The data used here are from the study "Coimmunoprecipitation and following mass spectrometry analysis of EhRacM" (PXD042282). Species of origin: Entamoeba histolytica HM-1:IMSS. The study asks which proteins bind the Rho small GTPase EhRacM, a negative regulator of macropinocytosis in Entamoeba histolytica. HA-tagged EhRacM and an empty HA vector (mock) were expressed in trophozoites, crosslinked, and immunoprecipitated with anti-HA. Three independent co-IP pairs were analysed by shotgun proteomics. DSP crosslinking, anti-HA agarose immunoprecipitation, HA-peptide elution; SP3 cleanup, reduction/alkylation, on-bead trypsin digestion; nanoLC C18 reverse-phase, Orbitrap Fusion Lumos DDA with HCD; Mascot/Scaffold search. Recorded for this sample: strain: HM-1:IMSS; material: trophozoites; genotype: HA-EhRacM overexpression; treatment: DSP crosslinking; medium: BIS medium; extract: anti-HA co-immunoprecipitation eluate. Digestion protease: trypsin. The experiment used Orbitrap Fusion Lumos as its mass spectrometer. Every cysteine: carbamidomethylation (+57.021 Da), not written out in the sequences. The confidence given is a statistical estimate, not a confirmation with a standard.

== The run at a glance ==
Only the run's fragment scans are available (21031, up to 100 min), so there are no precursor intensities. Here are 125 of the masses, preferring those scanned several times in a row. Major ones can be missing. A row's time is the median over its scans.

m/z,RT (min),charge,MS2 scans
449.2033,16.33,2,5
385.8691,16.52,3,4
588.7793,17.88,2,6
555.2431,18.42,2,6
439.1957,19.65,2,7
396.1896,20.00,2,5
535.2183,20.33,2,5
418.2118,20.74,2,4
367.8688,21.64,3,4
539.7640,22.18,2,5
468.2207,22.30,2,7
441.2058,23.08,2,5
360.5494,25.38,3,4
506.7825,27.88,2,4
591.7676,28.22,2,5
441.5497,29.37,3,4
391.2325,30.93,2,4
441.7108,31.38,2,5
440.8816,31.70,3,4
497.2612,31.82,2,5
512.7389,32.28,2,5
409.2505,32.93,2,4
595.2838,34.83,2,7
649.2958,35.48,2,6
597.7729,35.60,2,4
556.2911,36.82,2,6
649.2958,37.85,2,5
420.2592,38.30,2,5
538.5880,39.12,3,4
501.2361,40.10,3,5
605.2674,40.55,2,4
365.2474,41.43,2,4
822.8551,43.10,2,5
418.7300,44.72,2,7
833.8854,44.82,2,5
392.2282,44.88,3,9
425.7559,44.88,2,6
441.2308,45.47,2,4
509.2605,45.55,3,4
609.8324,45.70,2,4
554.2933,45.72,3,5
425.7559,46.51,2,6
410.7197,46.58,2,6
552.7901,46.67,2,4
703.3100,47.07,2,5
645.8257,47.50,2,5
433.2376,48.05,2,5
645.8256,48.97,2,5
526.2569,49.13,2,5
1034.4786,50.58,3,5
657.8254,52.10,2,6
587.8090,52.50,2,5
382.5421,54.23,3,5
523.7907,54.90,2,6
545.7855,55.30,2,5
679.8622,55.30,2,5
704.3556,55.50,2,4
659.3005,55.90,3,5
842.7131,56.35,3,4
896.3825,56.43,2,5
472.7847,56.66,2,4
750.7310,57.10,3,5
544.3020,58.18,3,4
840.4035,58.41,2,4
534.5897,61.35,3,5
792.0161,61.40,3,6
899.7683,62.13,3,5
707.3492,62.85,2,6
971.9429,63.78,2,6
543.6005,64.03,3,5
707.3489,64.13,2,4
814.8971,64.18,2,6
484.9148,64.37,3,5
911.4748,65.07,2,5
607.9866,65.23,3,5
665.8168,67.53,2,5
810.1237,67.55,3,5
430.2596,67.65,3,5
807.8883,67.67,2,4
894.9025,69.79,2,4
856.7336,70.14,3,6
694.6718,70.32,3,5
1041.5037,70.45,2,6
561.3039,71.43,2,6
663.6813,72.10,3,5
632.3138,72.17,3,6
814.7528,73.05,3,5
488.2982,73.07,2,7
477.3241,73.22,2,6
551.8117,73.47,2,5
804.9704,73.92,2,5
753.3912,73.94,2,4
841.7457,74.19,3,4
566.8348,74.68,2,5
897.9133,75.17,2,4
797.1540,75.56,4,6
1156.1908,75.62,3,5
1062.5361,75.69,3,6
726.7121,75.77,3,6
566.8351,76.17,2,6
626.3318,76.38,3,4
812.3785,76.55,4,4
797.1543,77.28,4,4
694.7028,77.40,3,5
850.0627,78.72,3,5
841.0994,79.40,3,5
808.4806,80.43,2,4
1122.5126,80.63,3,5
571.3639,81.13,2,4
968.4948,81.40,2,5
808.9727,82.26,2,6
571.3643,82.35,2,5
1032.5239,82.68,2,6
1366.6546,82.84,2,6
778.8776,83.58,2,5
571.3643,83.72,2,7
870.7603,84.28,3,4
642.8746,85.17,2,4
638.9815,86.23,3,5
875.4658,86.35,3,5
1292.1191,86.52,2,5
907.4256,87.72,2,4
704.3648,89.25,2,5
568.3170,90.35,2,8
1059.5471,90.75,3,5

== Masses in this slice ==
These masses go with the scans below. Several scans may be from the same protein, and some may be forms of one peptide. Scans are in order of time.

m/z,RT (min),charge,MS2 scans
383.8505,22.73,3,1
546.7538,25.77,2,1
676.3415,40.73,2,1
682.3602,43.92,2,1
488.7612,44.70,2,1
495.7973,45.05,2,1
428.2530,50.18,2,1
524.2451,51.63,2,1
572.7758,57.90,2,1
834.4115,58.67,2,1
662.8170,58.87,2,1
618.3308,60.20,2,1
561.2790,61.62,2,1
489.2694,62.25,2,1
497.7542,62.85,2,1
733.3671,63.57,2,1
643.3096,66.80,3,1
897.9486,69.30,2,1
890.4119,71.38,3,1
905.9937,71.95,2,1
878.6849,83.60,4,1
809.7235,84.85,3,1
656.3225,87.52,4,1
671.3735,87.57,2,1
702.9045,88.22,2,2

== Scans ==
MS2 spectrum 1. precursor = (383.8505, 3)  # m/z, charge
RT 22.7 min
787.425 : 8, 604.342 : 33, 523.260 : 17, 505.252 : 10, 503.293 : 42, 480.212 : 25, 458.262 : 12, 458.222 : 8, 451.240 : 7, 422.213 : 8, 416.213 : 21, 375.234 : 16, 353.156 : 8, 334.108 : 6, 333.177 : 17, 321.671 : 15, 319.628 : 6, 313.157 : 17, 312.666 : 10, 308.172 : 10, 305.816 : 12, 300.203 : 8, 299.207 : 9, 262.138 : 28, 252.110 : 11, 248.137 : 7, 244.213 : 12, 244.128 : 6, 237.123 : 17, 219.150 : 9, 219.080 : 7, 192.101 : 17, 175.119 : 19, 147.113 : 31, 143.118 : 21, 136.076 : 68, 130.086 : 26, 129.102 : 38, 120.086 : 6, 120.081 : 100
Labelled peaks: y1 +K (147.113) | y2 +D (262.138) | y3 +A (333.177) | y4 +M[+15.9949] (480.212) | b3 +AVH (308.172) | b4 +N (422.213) | b5 +T (523.260) | y1-H2O (129.102) | y1-NH3 (130.086) | y2-H2O (244.128) | y4-CH4SO (416.213) | b5-H2O (505.252) | a2 (143.118) | M[+15.9949]AD internal (334.108) | HNT internal (353.156) | imm. F (120.081)
First choice: AVHNTFM[+15.9949]ADK
Certainty: very strong, 99%

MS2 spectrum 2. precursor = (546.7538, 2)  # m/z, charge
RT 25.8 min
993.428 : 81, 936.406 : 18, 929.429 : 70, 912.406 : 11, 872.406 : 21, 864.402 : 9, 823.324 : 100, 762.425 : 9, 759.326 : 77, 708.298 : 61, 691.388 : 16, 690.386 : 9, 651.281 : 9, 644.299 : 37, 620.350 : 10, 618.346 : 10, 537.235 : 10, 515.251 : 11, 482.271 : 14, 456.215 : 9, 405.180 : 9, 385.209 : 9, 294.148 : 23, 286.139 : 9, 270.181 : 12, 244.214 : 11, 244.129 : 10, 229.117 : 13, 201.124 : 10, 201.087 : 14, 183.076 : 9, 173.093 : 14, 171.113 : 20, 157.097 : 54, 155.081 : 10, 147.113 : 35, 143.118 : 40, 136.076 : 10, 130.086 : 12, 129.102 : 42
Labelled peaks: y1 +K (147.113) | y2 +M[+15.9949] (294.148) | y4 +NE (537.235) | y5 +N (651.281) | y6 +G (708.298) | y7 +D (823.324) | y8 +L (936.406) | y9 +G (993.428) | b2 +VG (157.097) | b3 +L (270.181) | b4 +D (385.209) | y1-NH3 (130.086) | y3-H2O (405.180) | y6-CH4SO (644.299) | y7-CH4SO (759.326) | y8-CH4SO (872.406) | y9-CH4SO (929.429) | a2 (129.102) | GL-CO internal (143.118) | GL internal (171.113) | LD-CO internal (201.124) | LD internal (229.117) | GLD internal (286.139)
First choice: VGLDGNNEM[+15.9949]K
Certainty: very strong, 99%

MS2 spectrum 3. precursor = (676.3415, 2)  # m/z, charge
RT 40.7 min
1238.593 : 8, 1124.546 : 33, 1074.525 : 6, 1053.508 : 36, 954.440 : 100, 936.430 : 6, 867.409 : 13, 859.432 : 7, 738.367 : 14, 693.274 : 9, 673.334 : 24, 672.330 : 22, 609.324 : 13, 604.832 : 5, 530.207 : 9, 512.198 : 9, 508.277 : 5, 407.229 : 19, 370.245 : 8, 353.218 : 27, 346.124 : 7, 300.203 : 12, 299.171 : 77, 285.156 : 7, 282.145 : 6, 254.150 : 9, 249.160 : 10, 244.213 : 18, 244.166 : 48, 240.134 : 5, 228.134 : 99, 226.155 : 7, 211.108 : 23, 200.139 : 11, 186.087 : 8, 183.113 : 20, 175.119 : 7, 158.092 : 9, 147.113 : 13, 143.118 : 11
Labelled peaks: y1 +K (147.113) | y2 +P (244.166) | y3 +Y (407.229) | y4 +T (508.277) | y5 +T (609.324) | y6 +E (738.367) | y7 +E (867.409) | y8 +S (954.440) | y9 +V (1053.508) | y10 +A (1124.546) | y11 +N (1238.593) | b2 +LN (228.134) | b3 +A (299.171) | y2-H2O (226.155) | y8-H2O (936.430) | b2-NH3 (211.108) | b3-NH3 (282.145) | a2 (200.139) | NA-CO internal (158.092) | NA internal (186.087) | NAV internal (285.156) | SEE internal (346.124)
First choice: LNAVSEETTYPK
Certainty: very strong, 99%

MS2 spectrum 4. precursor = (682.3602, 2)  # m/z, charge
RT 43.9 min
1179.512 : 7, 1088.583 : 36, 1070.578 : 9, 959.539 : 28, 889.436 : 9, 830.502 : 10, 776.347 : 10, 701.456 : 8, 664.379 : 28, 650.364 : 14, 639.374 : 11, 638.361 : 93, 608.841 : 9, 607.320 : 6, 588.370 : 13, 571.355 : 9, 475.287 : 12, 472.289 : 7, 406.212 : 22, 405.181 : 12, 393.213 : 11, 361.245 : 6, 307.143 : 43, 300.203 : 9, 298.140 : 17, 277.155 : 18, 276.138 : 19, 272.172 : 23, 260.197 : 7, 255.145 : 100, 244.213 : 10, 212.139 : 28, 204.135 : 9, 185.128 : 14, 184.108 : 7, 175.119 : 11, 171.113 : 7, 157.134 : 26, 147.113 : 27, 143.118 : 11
Labelled peaks: y1 +K (147.113) | y2 +I (260.197) | y3 +T (361.245) | y4 +N (475.287) | y5 +I (588.370) | y6 +I (701.456) | y7 +E (830.502) | y8 +E (959.539) | y9 +E (1088.583) | y10++ +K (608.841) | b2 +M[+15.9949]K (276.138) | b3 +E (405.181) | b6 +EEI (776.347) | b7 +I (889.436) | y9-H2O (1070.578) | b2-CH4SO (212.139) | parent-CH4SO++ (650.364)
First choice: M[+15.9949]KEEEIINTIK
Certainty: very strong, 99%

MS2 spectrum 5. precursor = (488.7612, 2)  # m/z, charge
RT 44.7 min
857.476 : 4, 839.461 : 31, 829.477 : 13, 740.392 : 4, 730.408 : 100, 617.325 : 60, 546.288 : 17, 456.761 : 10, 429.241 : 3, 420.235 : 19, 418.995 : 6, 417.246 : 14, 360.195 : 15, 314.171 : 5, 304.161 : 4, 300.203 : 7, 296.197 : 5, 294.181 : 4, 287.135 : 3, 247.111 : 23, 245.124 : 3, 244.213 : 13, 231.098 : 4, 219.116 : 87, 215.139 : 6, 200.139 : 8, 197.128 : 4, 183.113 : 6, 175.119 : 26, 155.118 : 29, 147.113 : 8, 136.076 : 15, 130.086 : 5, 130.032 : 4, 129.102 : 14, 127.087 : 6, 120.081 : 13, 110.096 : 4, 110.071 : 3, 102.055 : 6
Labelled peaks: y1 +R (175.119) | y2 +E (304.161) | y3 +I (417.246) | y4 +E (546.288) | y5 +A (617.325) | y6 +L (730.408) | y7 +V (829.477) | b2 +M[+15.9949]V (247.111) | b3 +L (360.195) | y2-NH3 (287.135) | b2-CH4SO (183.113) | b3-CH4SO (296.197) | a2 (219.116) | parent-CH4SO++ (456.761) | LAE internal (314.171) | imm. E (102.055)
First choice: M[+15.9949]VLAEIER
Certainty: weak, 50%
Not ruled out: M[+15.9949]VIAEIER, weak, 50%
I/L variants: identical fragment masses.

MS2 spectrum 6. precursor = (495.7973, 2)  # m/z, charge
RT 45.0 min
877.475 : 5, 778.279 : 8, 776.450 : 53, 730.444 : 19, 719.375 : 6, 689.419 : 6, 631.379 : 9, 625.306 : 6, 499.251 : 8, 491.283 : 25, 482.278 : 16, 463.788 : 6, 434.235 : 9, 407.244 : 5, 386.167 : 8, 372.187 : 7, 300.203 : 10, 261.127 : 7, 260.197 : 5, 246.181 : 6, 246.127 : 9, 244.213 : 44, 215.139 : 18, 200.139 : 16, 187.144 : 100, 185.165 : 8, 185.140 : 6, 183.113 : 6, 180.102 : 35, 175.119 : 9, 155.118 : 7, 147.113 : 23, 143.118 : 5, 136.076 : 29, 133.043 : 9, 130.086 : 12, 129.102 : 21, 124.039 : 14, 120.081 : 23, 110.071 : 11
Labelled peaks: y1 +K (147.113) | y2 +L (260.197) | y6 (689.419) | y7 +S (776.450) | b2 +TL (215.139) | y1-H2O (129.102) | y1-NH3 (130.086) | b5-H2O (499.251) | a2 (187.144)
First choice: TLSNTTLLK
Certainty: very strong, 99%

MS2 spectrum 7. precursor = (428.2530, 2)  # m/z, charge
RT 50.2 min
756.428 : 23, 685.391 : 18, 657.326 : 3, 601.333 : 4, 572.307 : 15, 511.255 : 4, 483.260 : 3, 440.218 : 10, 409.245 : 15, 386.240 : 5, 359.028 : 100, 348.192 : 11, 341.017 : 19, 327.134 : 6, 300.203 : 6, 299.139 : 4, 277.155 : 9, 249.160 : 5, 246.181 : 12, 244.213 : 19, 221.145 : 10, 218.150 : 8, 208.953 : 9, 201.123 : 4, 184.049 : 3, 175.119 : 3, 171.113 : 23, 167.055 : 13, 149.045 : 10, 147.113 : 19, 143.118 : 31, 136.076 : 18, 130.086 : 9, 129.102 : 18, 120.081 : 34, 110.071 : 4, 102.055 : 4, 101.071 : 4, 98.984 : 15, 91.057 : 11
Labelled peaks: y1 +K (147.113) | y2 +V (246.181) | y3 +Y (409.245) | y4 +Y (572.307) | y5 +L (685.391) | y6 +A (756.428) | b2 +VA (171.113) | y1-H2O (129.102) | y1-NH3 (130.086) | a2 (143.118) | ALY internal (348.192) | LYY internal (440.218) | ALYY internal (511.255) | imm. Y (136.076)
First choice: VALYYVK
Certainty: very strong, 99%

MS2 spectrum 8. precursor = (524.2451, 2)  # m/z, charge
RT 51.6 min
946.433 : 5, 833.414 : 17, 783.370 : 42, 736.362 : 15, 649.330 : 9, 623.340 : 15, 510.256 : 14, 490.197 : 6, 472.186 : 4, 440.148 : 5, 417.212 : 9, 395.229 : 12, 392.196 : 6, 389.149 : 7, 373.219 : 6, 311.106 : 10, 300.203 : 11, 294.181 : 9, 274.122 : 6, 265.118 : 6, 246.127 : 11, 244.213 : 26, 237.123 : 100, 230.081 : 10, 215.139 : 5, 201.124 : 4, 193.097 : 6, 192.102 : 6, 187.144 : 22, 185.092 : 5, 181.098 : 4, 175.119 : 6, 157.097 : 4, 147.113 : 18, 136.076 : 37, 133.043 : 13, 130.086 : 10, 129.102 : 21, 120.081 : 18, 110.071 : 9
Labelled peaks: y1 +K (147.113) | y2 +F (294.181) | y3 +T (395.229) | y4 +D (510.256) | y5 +I (623.340) | y6 +C (783.370) | y7 +Y (946.433) | b2 +TY (265.118) | y1-H2O (129.102) | y1-NH3 (130.086) | a2 (237.123) | CI-CO internal (246.127) | CI internal (274.122) | CID internal (389.149) | CIDT internal (490.197) | imm. F (120.081) | imm. C(cam) (133.043) | imm. Y (136.076)
First choice: TYCIDTFK
Certainty: very strong, 99%

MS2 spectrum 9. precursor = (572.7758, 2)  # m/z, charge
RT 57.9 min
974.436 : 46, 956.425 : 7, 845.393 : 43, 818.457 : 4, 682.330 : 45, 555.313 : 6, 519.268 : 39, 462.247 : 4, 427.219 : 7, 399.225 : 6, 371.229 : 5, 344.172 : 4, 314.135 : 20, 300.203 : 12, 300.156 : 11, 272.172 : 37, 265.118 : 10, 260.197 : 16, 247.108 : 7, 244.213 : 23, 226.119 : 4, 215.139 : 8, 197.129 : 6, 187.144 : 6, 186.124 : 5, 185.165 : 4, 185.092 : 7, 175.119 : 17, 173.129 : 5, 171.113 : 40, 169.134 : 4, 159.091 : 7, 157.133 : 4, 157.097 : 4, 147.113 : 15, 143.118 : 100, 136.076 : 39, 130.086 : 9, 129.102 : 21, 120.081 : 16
Labelled peaks: y1 +R (175.119) | y3 +TW (462.247) | y4 +G (519.268) | y5 +Y (682.330) | y6 +Y (845.393) | y7 +E (974.436) | b2 +GI (171.113) | b3 +E (300.156) | y2-NH3 (344.172) | y7-H2O (956.425) | a2 (143.118) | imm. Y (136.076) | imm. W (159.091)
First choice: GIEYYGTWR
Certainty: very strong, 99%

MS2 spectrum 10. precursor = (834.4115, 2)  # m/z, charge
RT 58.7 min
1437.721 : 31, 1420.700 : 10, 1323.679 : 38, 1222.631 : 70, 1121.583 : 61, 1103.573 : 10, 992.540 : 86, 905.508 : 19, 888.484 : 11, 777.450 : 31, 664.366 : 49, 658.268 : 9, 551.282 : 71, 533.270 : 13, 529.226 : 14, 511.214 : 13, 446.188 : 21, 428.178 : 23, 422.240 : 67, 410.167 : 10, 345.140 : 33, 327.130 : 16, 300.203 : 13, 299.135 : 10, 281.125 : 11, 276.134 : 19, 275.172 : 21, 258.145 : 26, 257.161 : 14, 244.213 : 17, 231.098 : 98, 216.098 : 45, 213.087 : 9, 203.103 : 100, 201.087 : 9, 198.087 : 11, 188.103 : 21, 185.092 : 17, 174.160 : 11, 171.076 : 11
Labelled peaks: y2 +QK (275.172) | y3 +F (422.240) | y4 +E (551.282) | y5 +L (664.366) | y6 +L (777.450) | y7 +Q (905.508) | y8 +S (992.540) | y9 +E (1121.583) | y10 +T (1222.631) | y11 +T (1323.679) | y12 +N (1437.721) | b2 +TE (231.098) | b3 +N (345.140) | b4 +T (446.188) | y2-H2O (257.161) | y2-NH3 (258.145) | y4-H2O (533.270) | y7-NH3 (888.484) | y9-H2O (1103.573) | y12-NH3 (1420.700) | b2-H2O (213.087) | b3-H2O (327.130) | b4-H2O (428.178) | b5-H2O (529.226) | b6-H2O (658.268) | a2 (203.103) | NT-CO internal (188.103) | NT-H2O internal (198.087) | NT internal (216.098) | FQ internal (276.134)
First choice: TENTTESQLLEFQK
Certainty: very strong, 99%

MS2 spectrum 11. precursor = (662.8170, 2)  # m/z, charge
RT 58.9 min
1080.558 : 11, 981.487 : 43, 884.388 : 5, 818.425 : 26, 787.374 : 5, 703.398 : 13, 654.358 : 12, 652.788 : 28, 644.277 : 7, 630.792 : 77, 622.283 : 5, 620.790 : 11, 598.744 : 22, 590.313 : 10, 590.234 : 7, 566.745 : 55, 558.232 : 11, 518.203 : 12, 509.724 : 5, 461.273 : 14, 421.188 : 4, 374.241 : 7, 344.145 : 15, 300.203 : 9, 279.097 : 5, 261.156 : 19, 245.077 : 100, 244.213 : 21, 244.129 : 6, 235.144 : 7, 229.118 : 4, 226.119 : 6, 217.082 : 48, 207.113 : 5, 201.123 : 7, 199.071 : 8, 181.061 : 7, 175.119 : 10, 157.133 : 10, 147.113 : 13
Labelled peaks: y1 +K (147.113) | y2 +N (261.156) | y3 +L (374.241) | y4 +S (461.273) | y5 +E (590.313) | y6 +I (703.398) | y7 +D (818.425) | y8 +Y (981.487) | y9 +V (1080.558) | b2 +DE (245.077) | b3 +V (344.145) | y2-NH3 (244.129) | a2 (217.082) | SL internal (201.123) | EV internal (229.118) | YD internal (279.097)
First choice: DEVYDIESLNK
Certainty: very strong, 99%

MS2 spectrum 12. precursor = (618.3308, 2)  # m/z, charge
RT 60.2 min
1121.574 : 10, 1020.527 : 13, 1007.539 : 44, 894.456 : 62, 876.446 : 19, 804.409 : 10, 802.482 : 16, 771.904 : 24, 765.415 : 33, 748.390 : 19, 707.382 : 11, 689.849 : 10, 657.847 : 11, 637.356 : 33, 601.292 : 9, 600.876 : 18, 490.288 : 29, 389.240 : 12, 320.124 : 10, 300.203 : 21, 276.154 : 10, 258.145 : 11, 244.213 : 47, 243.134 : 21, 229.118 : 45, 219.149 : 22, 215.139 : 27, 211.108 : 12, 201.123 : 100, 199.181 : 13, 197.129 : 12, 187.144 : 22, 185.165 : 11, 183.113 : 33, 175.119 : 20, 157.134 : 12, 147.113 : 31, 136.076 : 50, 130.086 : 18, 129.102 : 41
Labelled peaks: y1 +K (147.113) | y2 +E (276.154) | y3 +L (389.240) | y4 +T (490.288) | y5 +F (637.356) | y6 +Q (765.415) | y7 +E (894.456) | y8 +I (1007.539) | b2 +EV (229.118) | y1-H2O (129.102) | y1-NH3 (130.086) | y2-H2O (258.145) | y6-NH3 (748.390) | y7-H2O (876.446) | b2-H2O (211.108) | a2 (201.123) | TL-CO internal (187.144) | TL-H2O internal (197.129) | TL internal (215.139) | IE internal (243.134)
First choice: EVIEQFTLEK
Certainty: very strong, 99%

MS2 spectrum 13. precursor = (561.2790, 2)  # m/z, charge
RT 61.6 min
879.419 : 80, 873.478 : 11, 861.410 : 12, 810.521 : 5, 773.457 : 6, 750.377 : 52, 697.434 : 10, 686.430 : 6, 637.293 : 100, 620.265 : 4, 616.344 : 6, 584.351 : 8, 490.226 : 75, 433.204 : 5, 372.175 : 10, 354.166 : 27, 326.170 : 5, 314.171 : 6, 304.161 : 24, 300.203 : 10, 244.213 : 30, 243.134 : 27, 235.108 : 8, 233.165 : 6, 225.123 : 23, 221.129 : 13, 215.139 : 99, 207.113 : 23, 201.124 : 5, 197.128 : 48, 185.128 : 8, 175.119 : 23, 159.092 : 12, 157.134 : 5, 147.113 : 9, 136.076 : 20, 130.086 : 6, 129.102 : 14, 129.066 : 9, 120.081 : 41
Labelled peaks: y1 +R (175.119) | y2 +E (304.161) | y3 +E (433.204) | y4 +G (490.226) | y5 +F (637.293) | y6 +L (750.377) | y7 +E (879.419) | b2 +EI (243.134) | b3 +E (372.175) | y5-NH3 (620.265) | y7-H2O (861.410) | b2-H2O (225.123) | b3-H2O (354.166) | a2 (215.139) | imm. F (120.081)
First choice: EIELFGEER
Certainty: very strong, 99%

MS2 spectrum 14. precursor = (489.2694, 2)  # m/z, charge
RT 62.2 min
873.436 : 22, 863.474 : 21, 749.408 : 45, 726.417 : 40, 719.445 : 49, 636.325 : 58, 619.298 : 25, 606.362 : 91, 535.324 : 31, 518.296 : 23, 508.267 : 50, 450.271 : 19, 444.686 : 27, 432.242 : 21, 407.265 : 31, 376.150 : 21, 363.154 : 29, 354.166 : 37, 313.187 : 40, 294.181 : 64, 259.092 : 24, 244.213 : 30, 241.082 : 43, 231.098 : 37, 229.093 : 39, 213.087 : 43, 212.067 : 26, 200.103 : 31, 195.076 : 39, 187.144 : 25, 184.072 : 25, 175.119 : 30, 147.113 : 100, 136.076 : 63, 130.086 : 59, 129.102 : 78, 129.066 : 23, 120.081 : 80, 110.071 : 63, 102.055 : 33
Labelled peaks: y1 +K (147.113) | y2 +F (294.181) | y3 +I (407.265) | y4 +Q (535.324) | y5 +A (606.362) | y6 +L (719.445) | b2 +EE (259.092) | y1-H2O (129.102) | y1-NH3 (130.086) | y4-NH3 (518.296) | b2-H2O (241.082) | b3-H2O (354.166) | a1 (102.055) | a2 (231.098) | AQ internal (200.103) | LAQ internal (313.187) | imm. F (120.081)
First choice: EELAQIFK
Certainty: very strong, 99%

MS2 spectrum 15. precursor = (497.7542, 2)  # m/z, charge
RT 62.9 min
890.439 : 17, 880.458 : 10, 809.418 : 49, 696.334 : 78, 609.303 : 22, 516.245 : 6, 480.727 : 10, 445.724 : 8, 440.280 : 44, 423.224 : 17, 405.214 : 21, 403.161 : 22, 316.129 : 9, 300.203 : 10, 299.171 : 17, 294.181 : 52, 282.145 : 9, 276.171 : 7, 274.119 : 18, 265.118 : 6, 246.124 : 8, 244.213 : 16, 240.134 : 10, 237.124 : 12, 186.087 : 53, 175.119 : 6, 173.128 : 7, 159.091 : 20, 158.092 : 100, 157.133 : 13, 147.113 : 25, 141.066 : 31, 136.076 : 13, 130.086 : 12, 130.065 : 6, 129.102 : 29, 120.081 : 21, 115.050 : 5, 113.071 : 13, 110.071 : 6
Labelled peaks: y1 +K (147.113) | y2 +F (294.181) | y3 +E (423.224) | y4 +W (609.303) | y5 +S (696.334) | y6 +L (809.418) | y6++ (405.214) | y7 +A (880.458) | b2 +NA (186.087) | b3 +L (299.171) | y1-H2O (129.102) | y1-NH3 (130.086) | y2-H2O (276.171) | b3-NH3 (282.145) | a2 (158.092) | SW-CO internal (246.124) | SW internal (274.119) | WE internal (316.129) | SWE internal (403.161) | LSWE internal (516.245) | imm. F (120.081) | imm. W (159.091)
First choice: NALSWEFK
Certainty: very strong, 99%

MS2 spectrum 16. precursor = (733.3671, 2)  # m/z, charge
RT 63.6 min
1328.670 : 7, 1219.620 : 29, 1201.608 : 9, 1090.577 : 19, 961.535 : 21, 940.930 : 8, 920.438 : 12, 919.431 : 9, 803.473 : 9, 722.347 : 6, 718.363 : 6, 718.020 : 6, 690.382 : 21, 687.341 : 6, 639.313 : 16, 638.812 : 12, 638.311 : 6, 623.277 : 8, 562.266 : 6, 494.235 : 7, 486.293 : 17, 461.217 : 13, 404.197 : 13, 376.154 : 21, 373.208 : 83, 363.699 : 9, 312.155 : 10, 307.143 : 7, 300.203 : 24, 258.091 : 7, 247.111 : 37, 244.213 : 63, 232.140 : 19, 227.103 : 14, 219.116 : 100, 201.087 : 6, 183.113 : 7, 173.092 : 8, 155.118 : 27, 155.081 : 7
Labelled peaks: y3 +PEK (373.208) | y4 +L (486.293) | y6 +GF (690.382) | y7 +L (803.473) | y9 +GT (961.535) | y10 +E (1090.577) | y11 +E (1219.620) | b2 +M[+15.9949]V (247.111) | b3 +E (376.154) | y11-H2O (1201.608) | b2-CH4SO (183.113) | b3-CH4SO (312.155) | a2 (219.116) | PE internal (227.103)
First choice: M[+15.9949]VEEGTLGFLPEK
Certainty: very strong, 99%

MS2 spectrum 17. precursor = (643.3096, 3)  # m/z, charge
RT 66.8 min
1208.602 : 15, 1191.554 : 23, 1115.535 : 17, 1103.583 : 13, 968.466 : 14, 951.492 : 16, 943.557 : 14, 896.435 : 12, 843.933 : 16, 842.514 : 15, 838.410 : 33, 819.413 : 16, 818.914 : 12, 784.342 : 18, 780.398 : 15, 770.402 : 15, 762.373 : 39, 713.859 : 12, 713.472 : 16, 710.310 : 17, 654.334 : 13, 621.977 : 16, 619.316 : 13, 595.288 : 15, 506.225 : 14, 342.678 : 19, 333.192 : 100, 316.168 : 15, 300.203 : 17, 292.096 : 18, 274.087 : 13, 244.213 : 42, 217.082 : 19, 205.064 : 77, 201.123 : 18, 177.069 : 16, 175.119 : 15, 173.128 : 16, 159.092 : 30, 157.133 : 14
Labelled peaks: y2 +WK (333.192) | y4 +FD (595.288) | y5 +D (710.310) | y6 +K (838.410) | y7 +I (951.492) | y9 +EQ (1208.602) | y10++ +V (654.334) | y12++ +SE (762.373) | y13++ +I (818.914) | b2 +M[+15.9949]G (205.064) | b3 +S (292.096) | y2-NH3 (316.168) | b3-H2O (274.087) | a2 (177.069) | parent-CH4SO+++ (621.977) | SI-CO internal (173.128) | SI internal (201.123) | SE internal (217.082) | KDFD internal (506.225) | imm. W (159.092) | y13++ isotope (819.413)
First choice: M[+15.9949]GSISEVEQIKDFDWK
Certainty: very strong, 99%

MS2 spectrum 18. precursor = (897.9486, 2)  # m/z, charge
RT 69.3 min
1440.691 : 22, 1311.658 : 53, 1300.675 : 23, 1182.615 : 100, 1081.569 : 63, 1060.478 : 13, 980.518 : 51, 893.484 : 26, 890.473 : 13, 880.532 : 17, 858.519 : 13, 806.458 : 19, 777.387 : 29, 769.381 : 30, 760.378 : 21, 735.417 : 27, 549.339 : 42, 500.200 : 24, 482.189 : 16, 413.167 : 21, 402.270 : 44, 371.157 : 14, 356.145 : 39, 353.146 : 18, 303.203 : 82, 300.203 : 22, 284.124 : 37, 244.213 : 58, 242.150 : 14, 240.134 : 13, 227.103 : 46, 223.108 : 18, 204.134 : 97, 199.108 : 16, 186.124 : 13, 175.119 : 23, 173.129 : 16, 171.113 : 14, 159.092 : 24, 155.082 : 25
Labelled peaks: y2 +GK (204.134) | y3 +V (303.203) | y4 +V (402.270) | y5 +F (549.339) | y6 +W (735.417) | y7 +A (806.458) | y8 +S (893.484) | y9 +S (980.518) | y10 +T (1081.569) | y11 +T (1182.615) | y12 +E (1311.658) | y13 +E (1440.691) | y14++ +P (769.381) | b11 (1060.478) | y2-H2O (186.124) | y14-H2O++ (760.378) | b3-H2O (240.134) | a2 (173.129) | GP internal (155.082) | PE-CO internal (199.108) | PE internal (227.103) | GPE internal (284.124) | PEE internal (356.145) | SGPE internal (371.157) | GPEE internal (413.167) | imm. W (159.092)
First choice: ISGPEETTSSAWFVVGK
Certainty: very strong, 99%

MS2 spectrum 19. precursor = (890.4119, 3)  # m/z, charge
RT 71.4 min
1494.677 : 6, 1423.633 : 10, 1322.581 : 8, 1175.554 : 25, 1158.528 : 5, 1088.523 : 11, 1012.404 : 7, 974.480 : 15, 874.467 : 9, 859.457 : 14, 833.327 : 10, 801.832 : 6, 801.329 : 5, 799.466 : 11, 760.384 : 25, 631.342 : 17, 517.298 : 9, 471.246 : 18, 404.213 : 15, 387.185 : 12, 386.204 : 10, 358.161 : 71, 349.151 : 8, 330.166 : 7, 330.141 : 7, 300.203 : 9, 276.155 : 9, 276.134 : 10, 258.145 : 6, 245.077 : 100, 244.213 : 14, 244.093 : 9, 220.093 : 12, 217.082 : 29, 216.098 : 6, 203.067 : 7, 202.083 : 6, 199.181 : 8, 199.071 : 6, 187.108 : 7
Labelled peaks: y2 +EK (276.155) | y3 +Q (404.213) | y4 +I (517.298) | y5 +N (631.342) | y6 +E (760.384) | y7 +V (859.457) | y8 +D (974.480) | y9 +N (1088.523) | y11 +M[+15.9949]S (1322.581) | y12 +T (1423.633) | b2 +DE (245.077) | b3 +I (358.161) | b4 +I (471.246) | b10 (1175.554) | b13 +ATM[+15.9949] (1494.677) | y2-H2O (258.145) | y3-H2O (386.204) | y3-NH3 (387.185) | b10-NH3 (1158.528) | a2 (217.082) | a3 (330.166) | NS internal (202.083) | NE-CO internal (216.098) | NE internal (244.093) | FNS internal (349.151)
First choice: DEIIFNSLNEATM[+15.9949]SNDVENIQEK
Certainty: very strong, 99%

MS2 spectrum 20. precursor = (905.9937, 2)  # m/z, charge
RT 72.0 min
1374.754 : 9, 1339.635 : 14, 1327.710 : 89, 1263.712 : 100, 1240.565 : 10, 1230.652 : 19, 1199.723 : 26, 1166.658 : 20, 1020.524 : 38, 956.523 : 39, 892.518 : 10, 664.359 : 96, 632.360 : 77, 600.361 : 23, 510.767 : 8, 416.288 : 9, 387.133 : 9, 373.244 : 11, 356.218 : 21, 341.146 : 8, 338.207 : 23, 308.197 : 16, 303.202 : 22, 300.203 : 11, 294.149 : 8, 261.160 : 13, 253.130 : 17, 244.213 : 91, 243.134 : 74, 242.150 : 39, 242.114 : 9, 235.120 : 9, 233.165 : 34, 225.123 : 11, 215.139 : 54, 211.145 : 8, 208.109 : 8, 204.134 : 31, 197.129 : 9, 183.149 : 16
Labelled peaks: y2 +M[+15.9949]K (294.149) | y8 (1020.524) | y8++ (510.767) | y10 +PL (1230.652) | y11 +P (1327.710) | y11++ (664.359) | b2 +EI (243.134) | b3 +I (356.218) | y8-CH4SO (956.523) | y10-CH4SO (1166.658) | y11-CH4SO (1263.712) | y11-CH4SO++ (632.360) | b2-H2O (225.123) | b3-H2O (338.207) | a2 (215.139) | PPL internal (308.197)
First choice: EIIQPPLPIQLQM[+15.9949]M[+15.9949]K
Certainty: strong, 90%

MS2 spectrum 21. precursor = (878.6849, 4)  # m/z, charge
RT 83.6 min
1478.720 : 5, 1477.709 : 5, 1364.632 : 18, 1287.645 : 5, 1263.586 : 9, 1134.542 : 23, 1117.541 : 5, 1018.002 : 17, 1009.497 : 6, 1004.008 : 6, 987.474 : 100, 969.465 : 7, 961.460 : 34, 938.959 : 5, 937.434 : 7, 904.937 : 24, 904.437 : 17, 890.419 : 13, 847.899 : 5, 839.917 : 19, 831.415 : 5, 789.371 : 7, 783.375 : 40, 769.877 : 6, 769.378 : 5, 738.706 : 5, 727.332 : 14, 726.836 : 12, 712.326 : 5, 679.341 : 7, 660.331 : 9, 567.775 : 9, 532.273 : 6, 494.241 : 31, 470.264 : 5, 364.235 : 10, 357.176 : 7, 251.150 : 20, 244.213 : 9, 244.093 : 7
Labelled peaks: y4 (532.273) | y5 +Q (660.331) | y6 +E (789.371) | y7 +T (890.419) | y8 +P (987.474) | y8++ (494.241) | y9 +F (1134.542) | y9++ (567.775) | y10 +E (1263.586) | y11 +T (1364.632) | y12 +L (1477.709) | b2 +IH (251.150) | b3 +I (364.235) | b8 (937.434) | b12++ (726.836) | b13++ +L (783.375) | b14++ +I (839.917) | b15++ +E (904.437) | b16++ +N (961.460) | b17++ +L (1018.002) | y8-H2O (969.465) | b17-NH3++ (1009.497) | EN internal (244.093) | IEN internal (357.176) | LIEN internal (470.264) | PTEQQQ internal (712.326) | b12++ isotope (727.332) | b15++ isotope (904.937) | y12 isotope (1478.720)
First choice: IHIENNSEKEEELIENLLTEFPTEQQQEK
Certainty: very strong, 99%

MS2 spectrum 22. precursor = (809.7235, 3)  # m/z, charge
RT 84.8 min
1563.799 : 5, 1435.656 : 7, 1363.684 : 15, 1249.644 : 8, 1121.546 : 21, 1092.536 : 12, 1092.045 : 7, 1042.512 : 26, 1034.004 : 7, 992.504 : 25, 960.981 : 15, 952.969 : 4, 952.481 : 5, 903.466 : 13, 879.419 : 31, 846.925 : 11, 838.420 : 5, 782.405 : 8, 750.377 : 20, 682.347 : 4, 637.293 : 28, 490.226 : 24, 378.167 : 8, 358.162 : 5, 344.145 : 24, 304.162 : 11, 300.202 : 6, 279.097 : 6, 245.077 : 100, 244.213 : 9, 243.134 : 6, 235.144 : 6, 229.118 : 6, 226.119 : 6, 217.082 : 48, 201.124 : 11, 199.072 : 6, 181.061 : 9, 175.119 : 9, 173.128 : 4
Relative to scan 11, the neutral mass is about 1102.53 Da heavier. Shared peaks include that scan's b2 and b3. Moved by the same mass: that scan's y1 to 1249.644 (y10 here), y2 to 1363.684 (y11 here), y4 to 1563.799 (y13 here).
Labelled peaks: y1 +R (175.119) | y2 +E (304.162) | y4 +GE (490.226) | y5 +F (637.293) | y6 +L (750.377) | y7 +E (879.419) | y8 +I (992.504) | y9 +E (1121.546) | y10 +K (1249.644) | y11 +N (1363.684) | y11++ (682.347) | y13 +SL (1563.799) | y13++ (782.405) | y14++ +E (846.925) | y15++ +I (903.466) | y16++ +D (960.981) | y17++ +Y (1042.512) | y18++ +V (1092.045) | b2 +DE (245.077) | b3 +V (344.145) | b12 (1435.656) | y17-NH3++ (1034.004) | a2 (217.082) | SL-CO internal (173.128) | SL internal (201.124) | EV internal (229.118) | IE internal (243.134) | YD internal (279.097) | DIE internal (358.162) | VYD internal (378.167)
First choice: DEVYDIESLNKEIELFGEER
Certainty: very strong, 99%

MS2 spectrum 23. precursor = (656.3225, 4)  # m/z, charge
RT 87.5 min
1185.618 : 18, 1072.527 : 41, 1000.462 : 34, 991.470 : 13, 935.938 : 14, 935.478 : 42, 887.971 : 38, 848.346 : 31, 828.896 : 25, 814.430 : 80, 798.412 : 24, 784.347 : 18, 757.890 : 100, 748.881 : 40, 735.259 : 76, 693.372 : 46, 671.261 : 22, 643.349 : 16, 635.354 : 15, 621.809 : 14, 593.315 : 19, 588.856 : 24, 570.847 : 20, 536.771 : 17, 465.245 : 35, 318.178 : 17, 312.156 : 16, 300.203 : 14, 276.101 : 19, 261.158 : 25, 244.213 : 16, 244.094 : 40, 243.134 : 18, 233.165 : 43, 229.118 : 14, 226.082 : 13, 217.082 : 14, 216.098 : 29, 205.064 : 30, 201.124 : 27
Labelled peaks: y2 +NK (261.158) | y3 +G (318.178) | y4 +F (465.245) | y6 +GI (635.354) | y7 +Y (798.412) | y8 +H (935.478) | y9 +H (1072.527) | y9++ (536.771) | y10 +L (1185.618) | y10++ (593.315) | y12++ +TV (693.372) | y13++ +E (757.890) | y14++ +I (814.430) | y15++ +F (887.971) | b2 +M[+15.9949]G (205.064) | b3 +A (276.101) | b8 (735.259) | b9 +L (848.346) | y13-H2O++ (748.881) | b8-CH4SO (671.261) | b9-CH4SO (784.347) | TV internal (201.124) | GAS internal (216.098) | SE internal (217.082) | DL internal (229.118) | IE internal (243.134) | GAD internal (244.094)
First choice: M[+15.9949]GASEGADLFIETVLHHYGIFGNK
Certainty: very strong, 99%

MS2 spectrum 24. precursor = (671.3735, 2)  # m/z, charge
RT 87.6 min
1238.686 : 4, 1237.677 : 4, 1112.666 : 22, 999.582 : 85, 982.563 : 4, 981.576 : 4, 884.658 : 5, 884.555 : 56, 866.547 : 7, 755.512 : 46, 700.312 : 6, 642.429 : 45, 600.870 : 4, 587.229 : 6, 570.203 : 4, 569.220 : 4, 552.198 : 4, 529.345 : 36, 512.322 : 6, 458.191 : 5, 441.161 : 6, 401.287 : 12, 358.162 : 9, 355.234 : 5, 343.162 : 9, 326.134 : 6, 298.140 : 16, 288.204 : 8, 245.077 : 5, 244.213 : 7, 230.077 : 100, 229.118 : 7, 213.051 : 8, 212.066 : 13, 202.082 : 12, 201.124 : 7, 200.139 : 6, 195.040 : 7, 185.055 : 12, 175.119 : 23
Labelled peaks: y1 +R (175.119) | y2 +I (288.204) | y3 +L (401.287) | y4 +Q (529.345) | y5 +I (642.429) | y6 +L (755.512) | y7 +E (884.555) | y8 +D (999.582) | y9 +L (1112.666) | b2 +DN (230.077) | b3 +L (343.162) | b4 +D (458.191) | b5 +E (587.229) | b6 +L (700.312) | y4-NH3 (512.322) | y7-H2O (866.547) | y8-H2O (981.576) | y8-NH3 (982.563) | b2-H2O (212.066) | b2-NH3 (213.051) | b3-NH3 (326.134) | b4-NH3 (441.161) | b5-H2O (569.220) | b5-NH3 (570.203) | a2 (202.082) | LD-CO internal (201.124) | LD internal (229.118) | DE internal (245.077) | LIQ internal (355.234) | LDE internal (358.162)
First choice: DNLDELIQLIR
Certainty: very strong, 99%

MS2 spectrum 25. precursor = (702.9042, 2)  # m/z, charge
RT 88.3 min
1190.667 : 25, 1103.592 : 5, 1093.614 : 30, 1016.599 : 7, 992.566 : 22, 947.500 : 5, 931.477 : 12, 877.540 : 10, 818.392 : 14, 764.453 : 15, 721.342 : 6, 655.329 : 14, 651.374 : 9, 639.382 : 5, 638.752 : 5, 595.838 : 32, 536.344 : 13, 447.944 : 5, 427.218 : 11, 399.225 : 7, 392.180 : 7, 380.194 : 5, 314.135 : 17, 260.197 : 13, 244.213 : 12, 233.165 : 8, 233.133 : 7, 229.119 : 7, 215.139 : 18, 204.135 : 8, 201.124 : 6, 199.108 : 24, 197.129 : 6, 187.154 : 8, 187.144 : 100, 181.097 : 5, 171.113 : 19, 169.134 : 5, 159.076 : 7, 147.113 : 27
Labelled peaks: y1 +K (147.113) | y2 +I (260.197) | y4 +YI (536.344) | y5 +D (651.374) | y6 +L (764.453) | y7 +L (877.540) | y8 +D (992.566) | y9 +T (1093.614) | y10 +P (1190.667) | y10++ (595.838) | b2 +TI (215.139) | b2-H2O (197.129) | a2 (187.144) | PT-CO internal (171.113) | PT-H2O internal (181.097) | PT internal (199.108) | DL-CO internal (201.124) | DL internal (229.119) | PTD internal (314.135) | LDY internal (392.180) | IPTD internal (427.218) | PTDLLD internal (655.329)
First choice: TIPTDLLDYIIK
Certainty: very strong, 99%

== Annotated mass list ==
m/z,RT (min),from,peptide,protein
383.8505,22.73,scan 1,AVHNTFM[+15.9949]ADK,"Rap/Ran GTPase activating protein, putative (C4M954)"
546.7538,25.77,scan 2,VGLDGNNEM[+15.9949]K,"Rap/Ran GTPase activating protein, putative (C4M954)"
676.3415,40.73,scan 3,LNAVSEETTYPK,"Rap/Ran GTPase activating protein, putative (C4M954)"
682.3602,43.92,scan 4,M[+15.9949]KEEEIINTIK,"Rap/Ran GTPase activating protein, putative (C4M954)"
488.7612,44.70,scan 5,M[+15.9949]VLAEIER (I or L uncertain),"Rap/Ran GTPase activating protein, putative (C4M954)"
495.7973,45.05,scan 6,TLSNTTLLK,"Rap/Ran GTPase activating protein, putative (C4M954)"
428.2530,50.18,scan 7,VALYYVK,"Rap/Ran GTPase activating protein, putative (C4M954)"
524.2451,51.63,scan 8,TYCIDTFK,"Rap/Ran GTPase activating protein, putative (C4M954)"
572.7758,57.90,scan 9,GIEYYGTWR,"Rap/Ran GTPase activating protein, putative (C4M954)"
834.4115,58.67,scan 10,TENTTESQLLEFQK,"Rap/Ran GTPase activating protein, putative (C4M954)"
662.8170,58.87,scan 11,DEVYDIESLNK,"Rap/Ran GTPase activating protein, putative (C4M954)"
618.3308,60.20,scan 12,EVIEQFTLEK,"Rap/Ran GTPase activating protein, putative (C4M954)"
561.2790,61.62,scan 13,EIELFGEER,"Rap/Ran GTPase activating protein, putative (C4M954)"
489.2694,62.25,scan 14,EELAQIFK,"Rap/Ran GTPase activating protein, putative (C4M954)"
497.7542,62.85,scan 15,NALSWEFK,"Rap/Ran GTPase activating protein, putative (C4M954)"
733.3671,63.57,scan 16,M[+15.9949]VEEGTLGFLPEK,"Rap/Ran GTPase activating protein, putative (C4M954)"
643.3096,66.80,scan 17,M[+15.9949]GSISEVEQIKDFDWK,"Rap/Ran GTPase activating protein, putative (C4M954)"
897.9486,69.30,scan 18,ISGPEETTSSAWFVVGK,"Rap/Ran GTPase activating protein, putative (C4M954)"
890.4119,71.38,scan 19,DEIIFNSLNEATM[+15.9949]SNDVENIQEK,"Rap/Ran GTPase activating protein, putative (C4M954)"
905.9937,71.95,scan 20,EIIQPPLPIQLQM[+15.9949]M[+15.9949]K,"Rap/Ran GTPase activating protein, putative (C4M954)"
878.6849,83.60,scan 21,IHIENNSEKEEELIENLLTEFPTEQQQEK,"Rap/Ran GTPase activating protein, putative (C4M954)"
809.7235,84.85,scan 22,DEVYDIESLNKEIELFGEER,"Rap/Ran GTPase activating protein, putative (C4M954)"
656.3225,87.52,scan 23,M[+15.9949]GASEGADLFIETVLHHYGIFGNK,"Rap/Ran GTPase activating protein, putative (C4M954)"
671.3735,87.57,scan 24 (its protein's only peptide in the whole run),DNLDELIQLIR,DUF2428 domain-containing protein (C4LXQ2) (rests on one peptide)
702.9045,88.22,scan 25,TIPTDLLDYIIK,"Rap/Ran GTPase activating protein, putative (C4M954)"

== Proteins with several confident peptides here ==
- Scans 1, 2, 3, 4, 5, 6, 7, 8, 9, 10, 11, 12, 13, 14, 15, 16, 17, 18, 19, 20, 21, 22, 23 and 25: 24 peptides of Rap/Ran GTPase activating protein, putative (EHI_139960, C4M954). These scans cover residues 45-52, 140-151, 233-240, 249-269, 321-334, 386-398, 444-451, 469-483, 675-684, 701-710, 866-889, 894-910, 925-953, 997-1012, 1054-1084, 1152-1158, 1181-1188, 1195-1226 and 1310-1319 of its 1362 residues.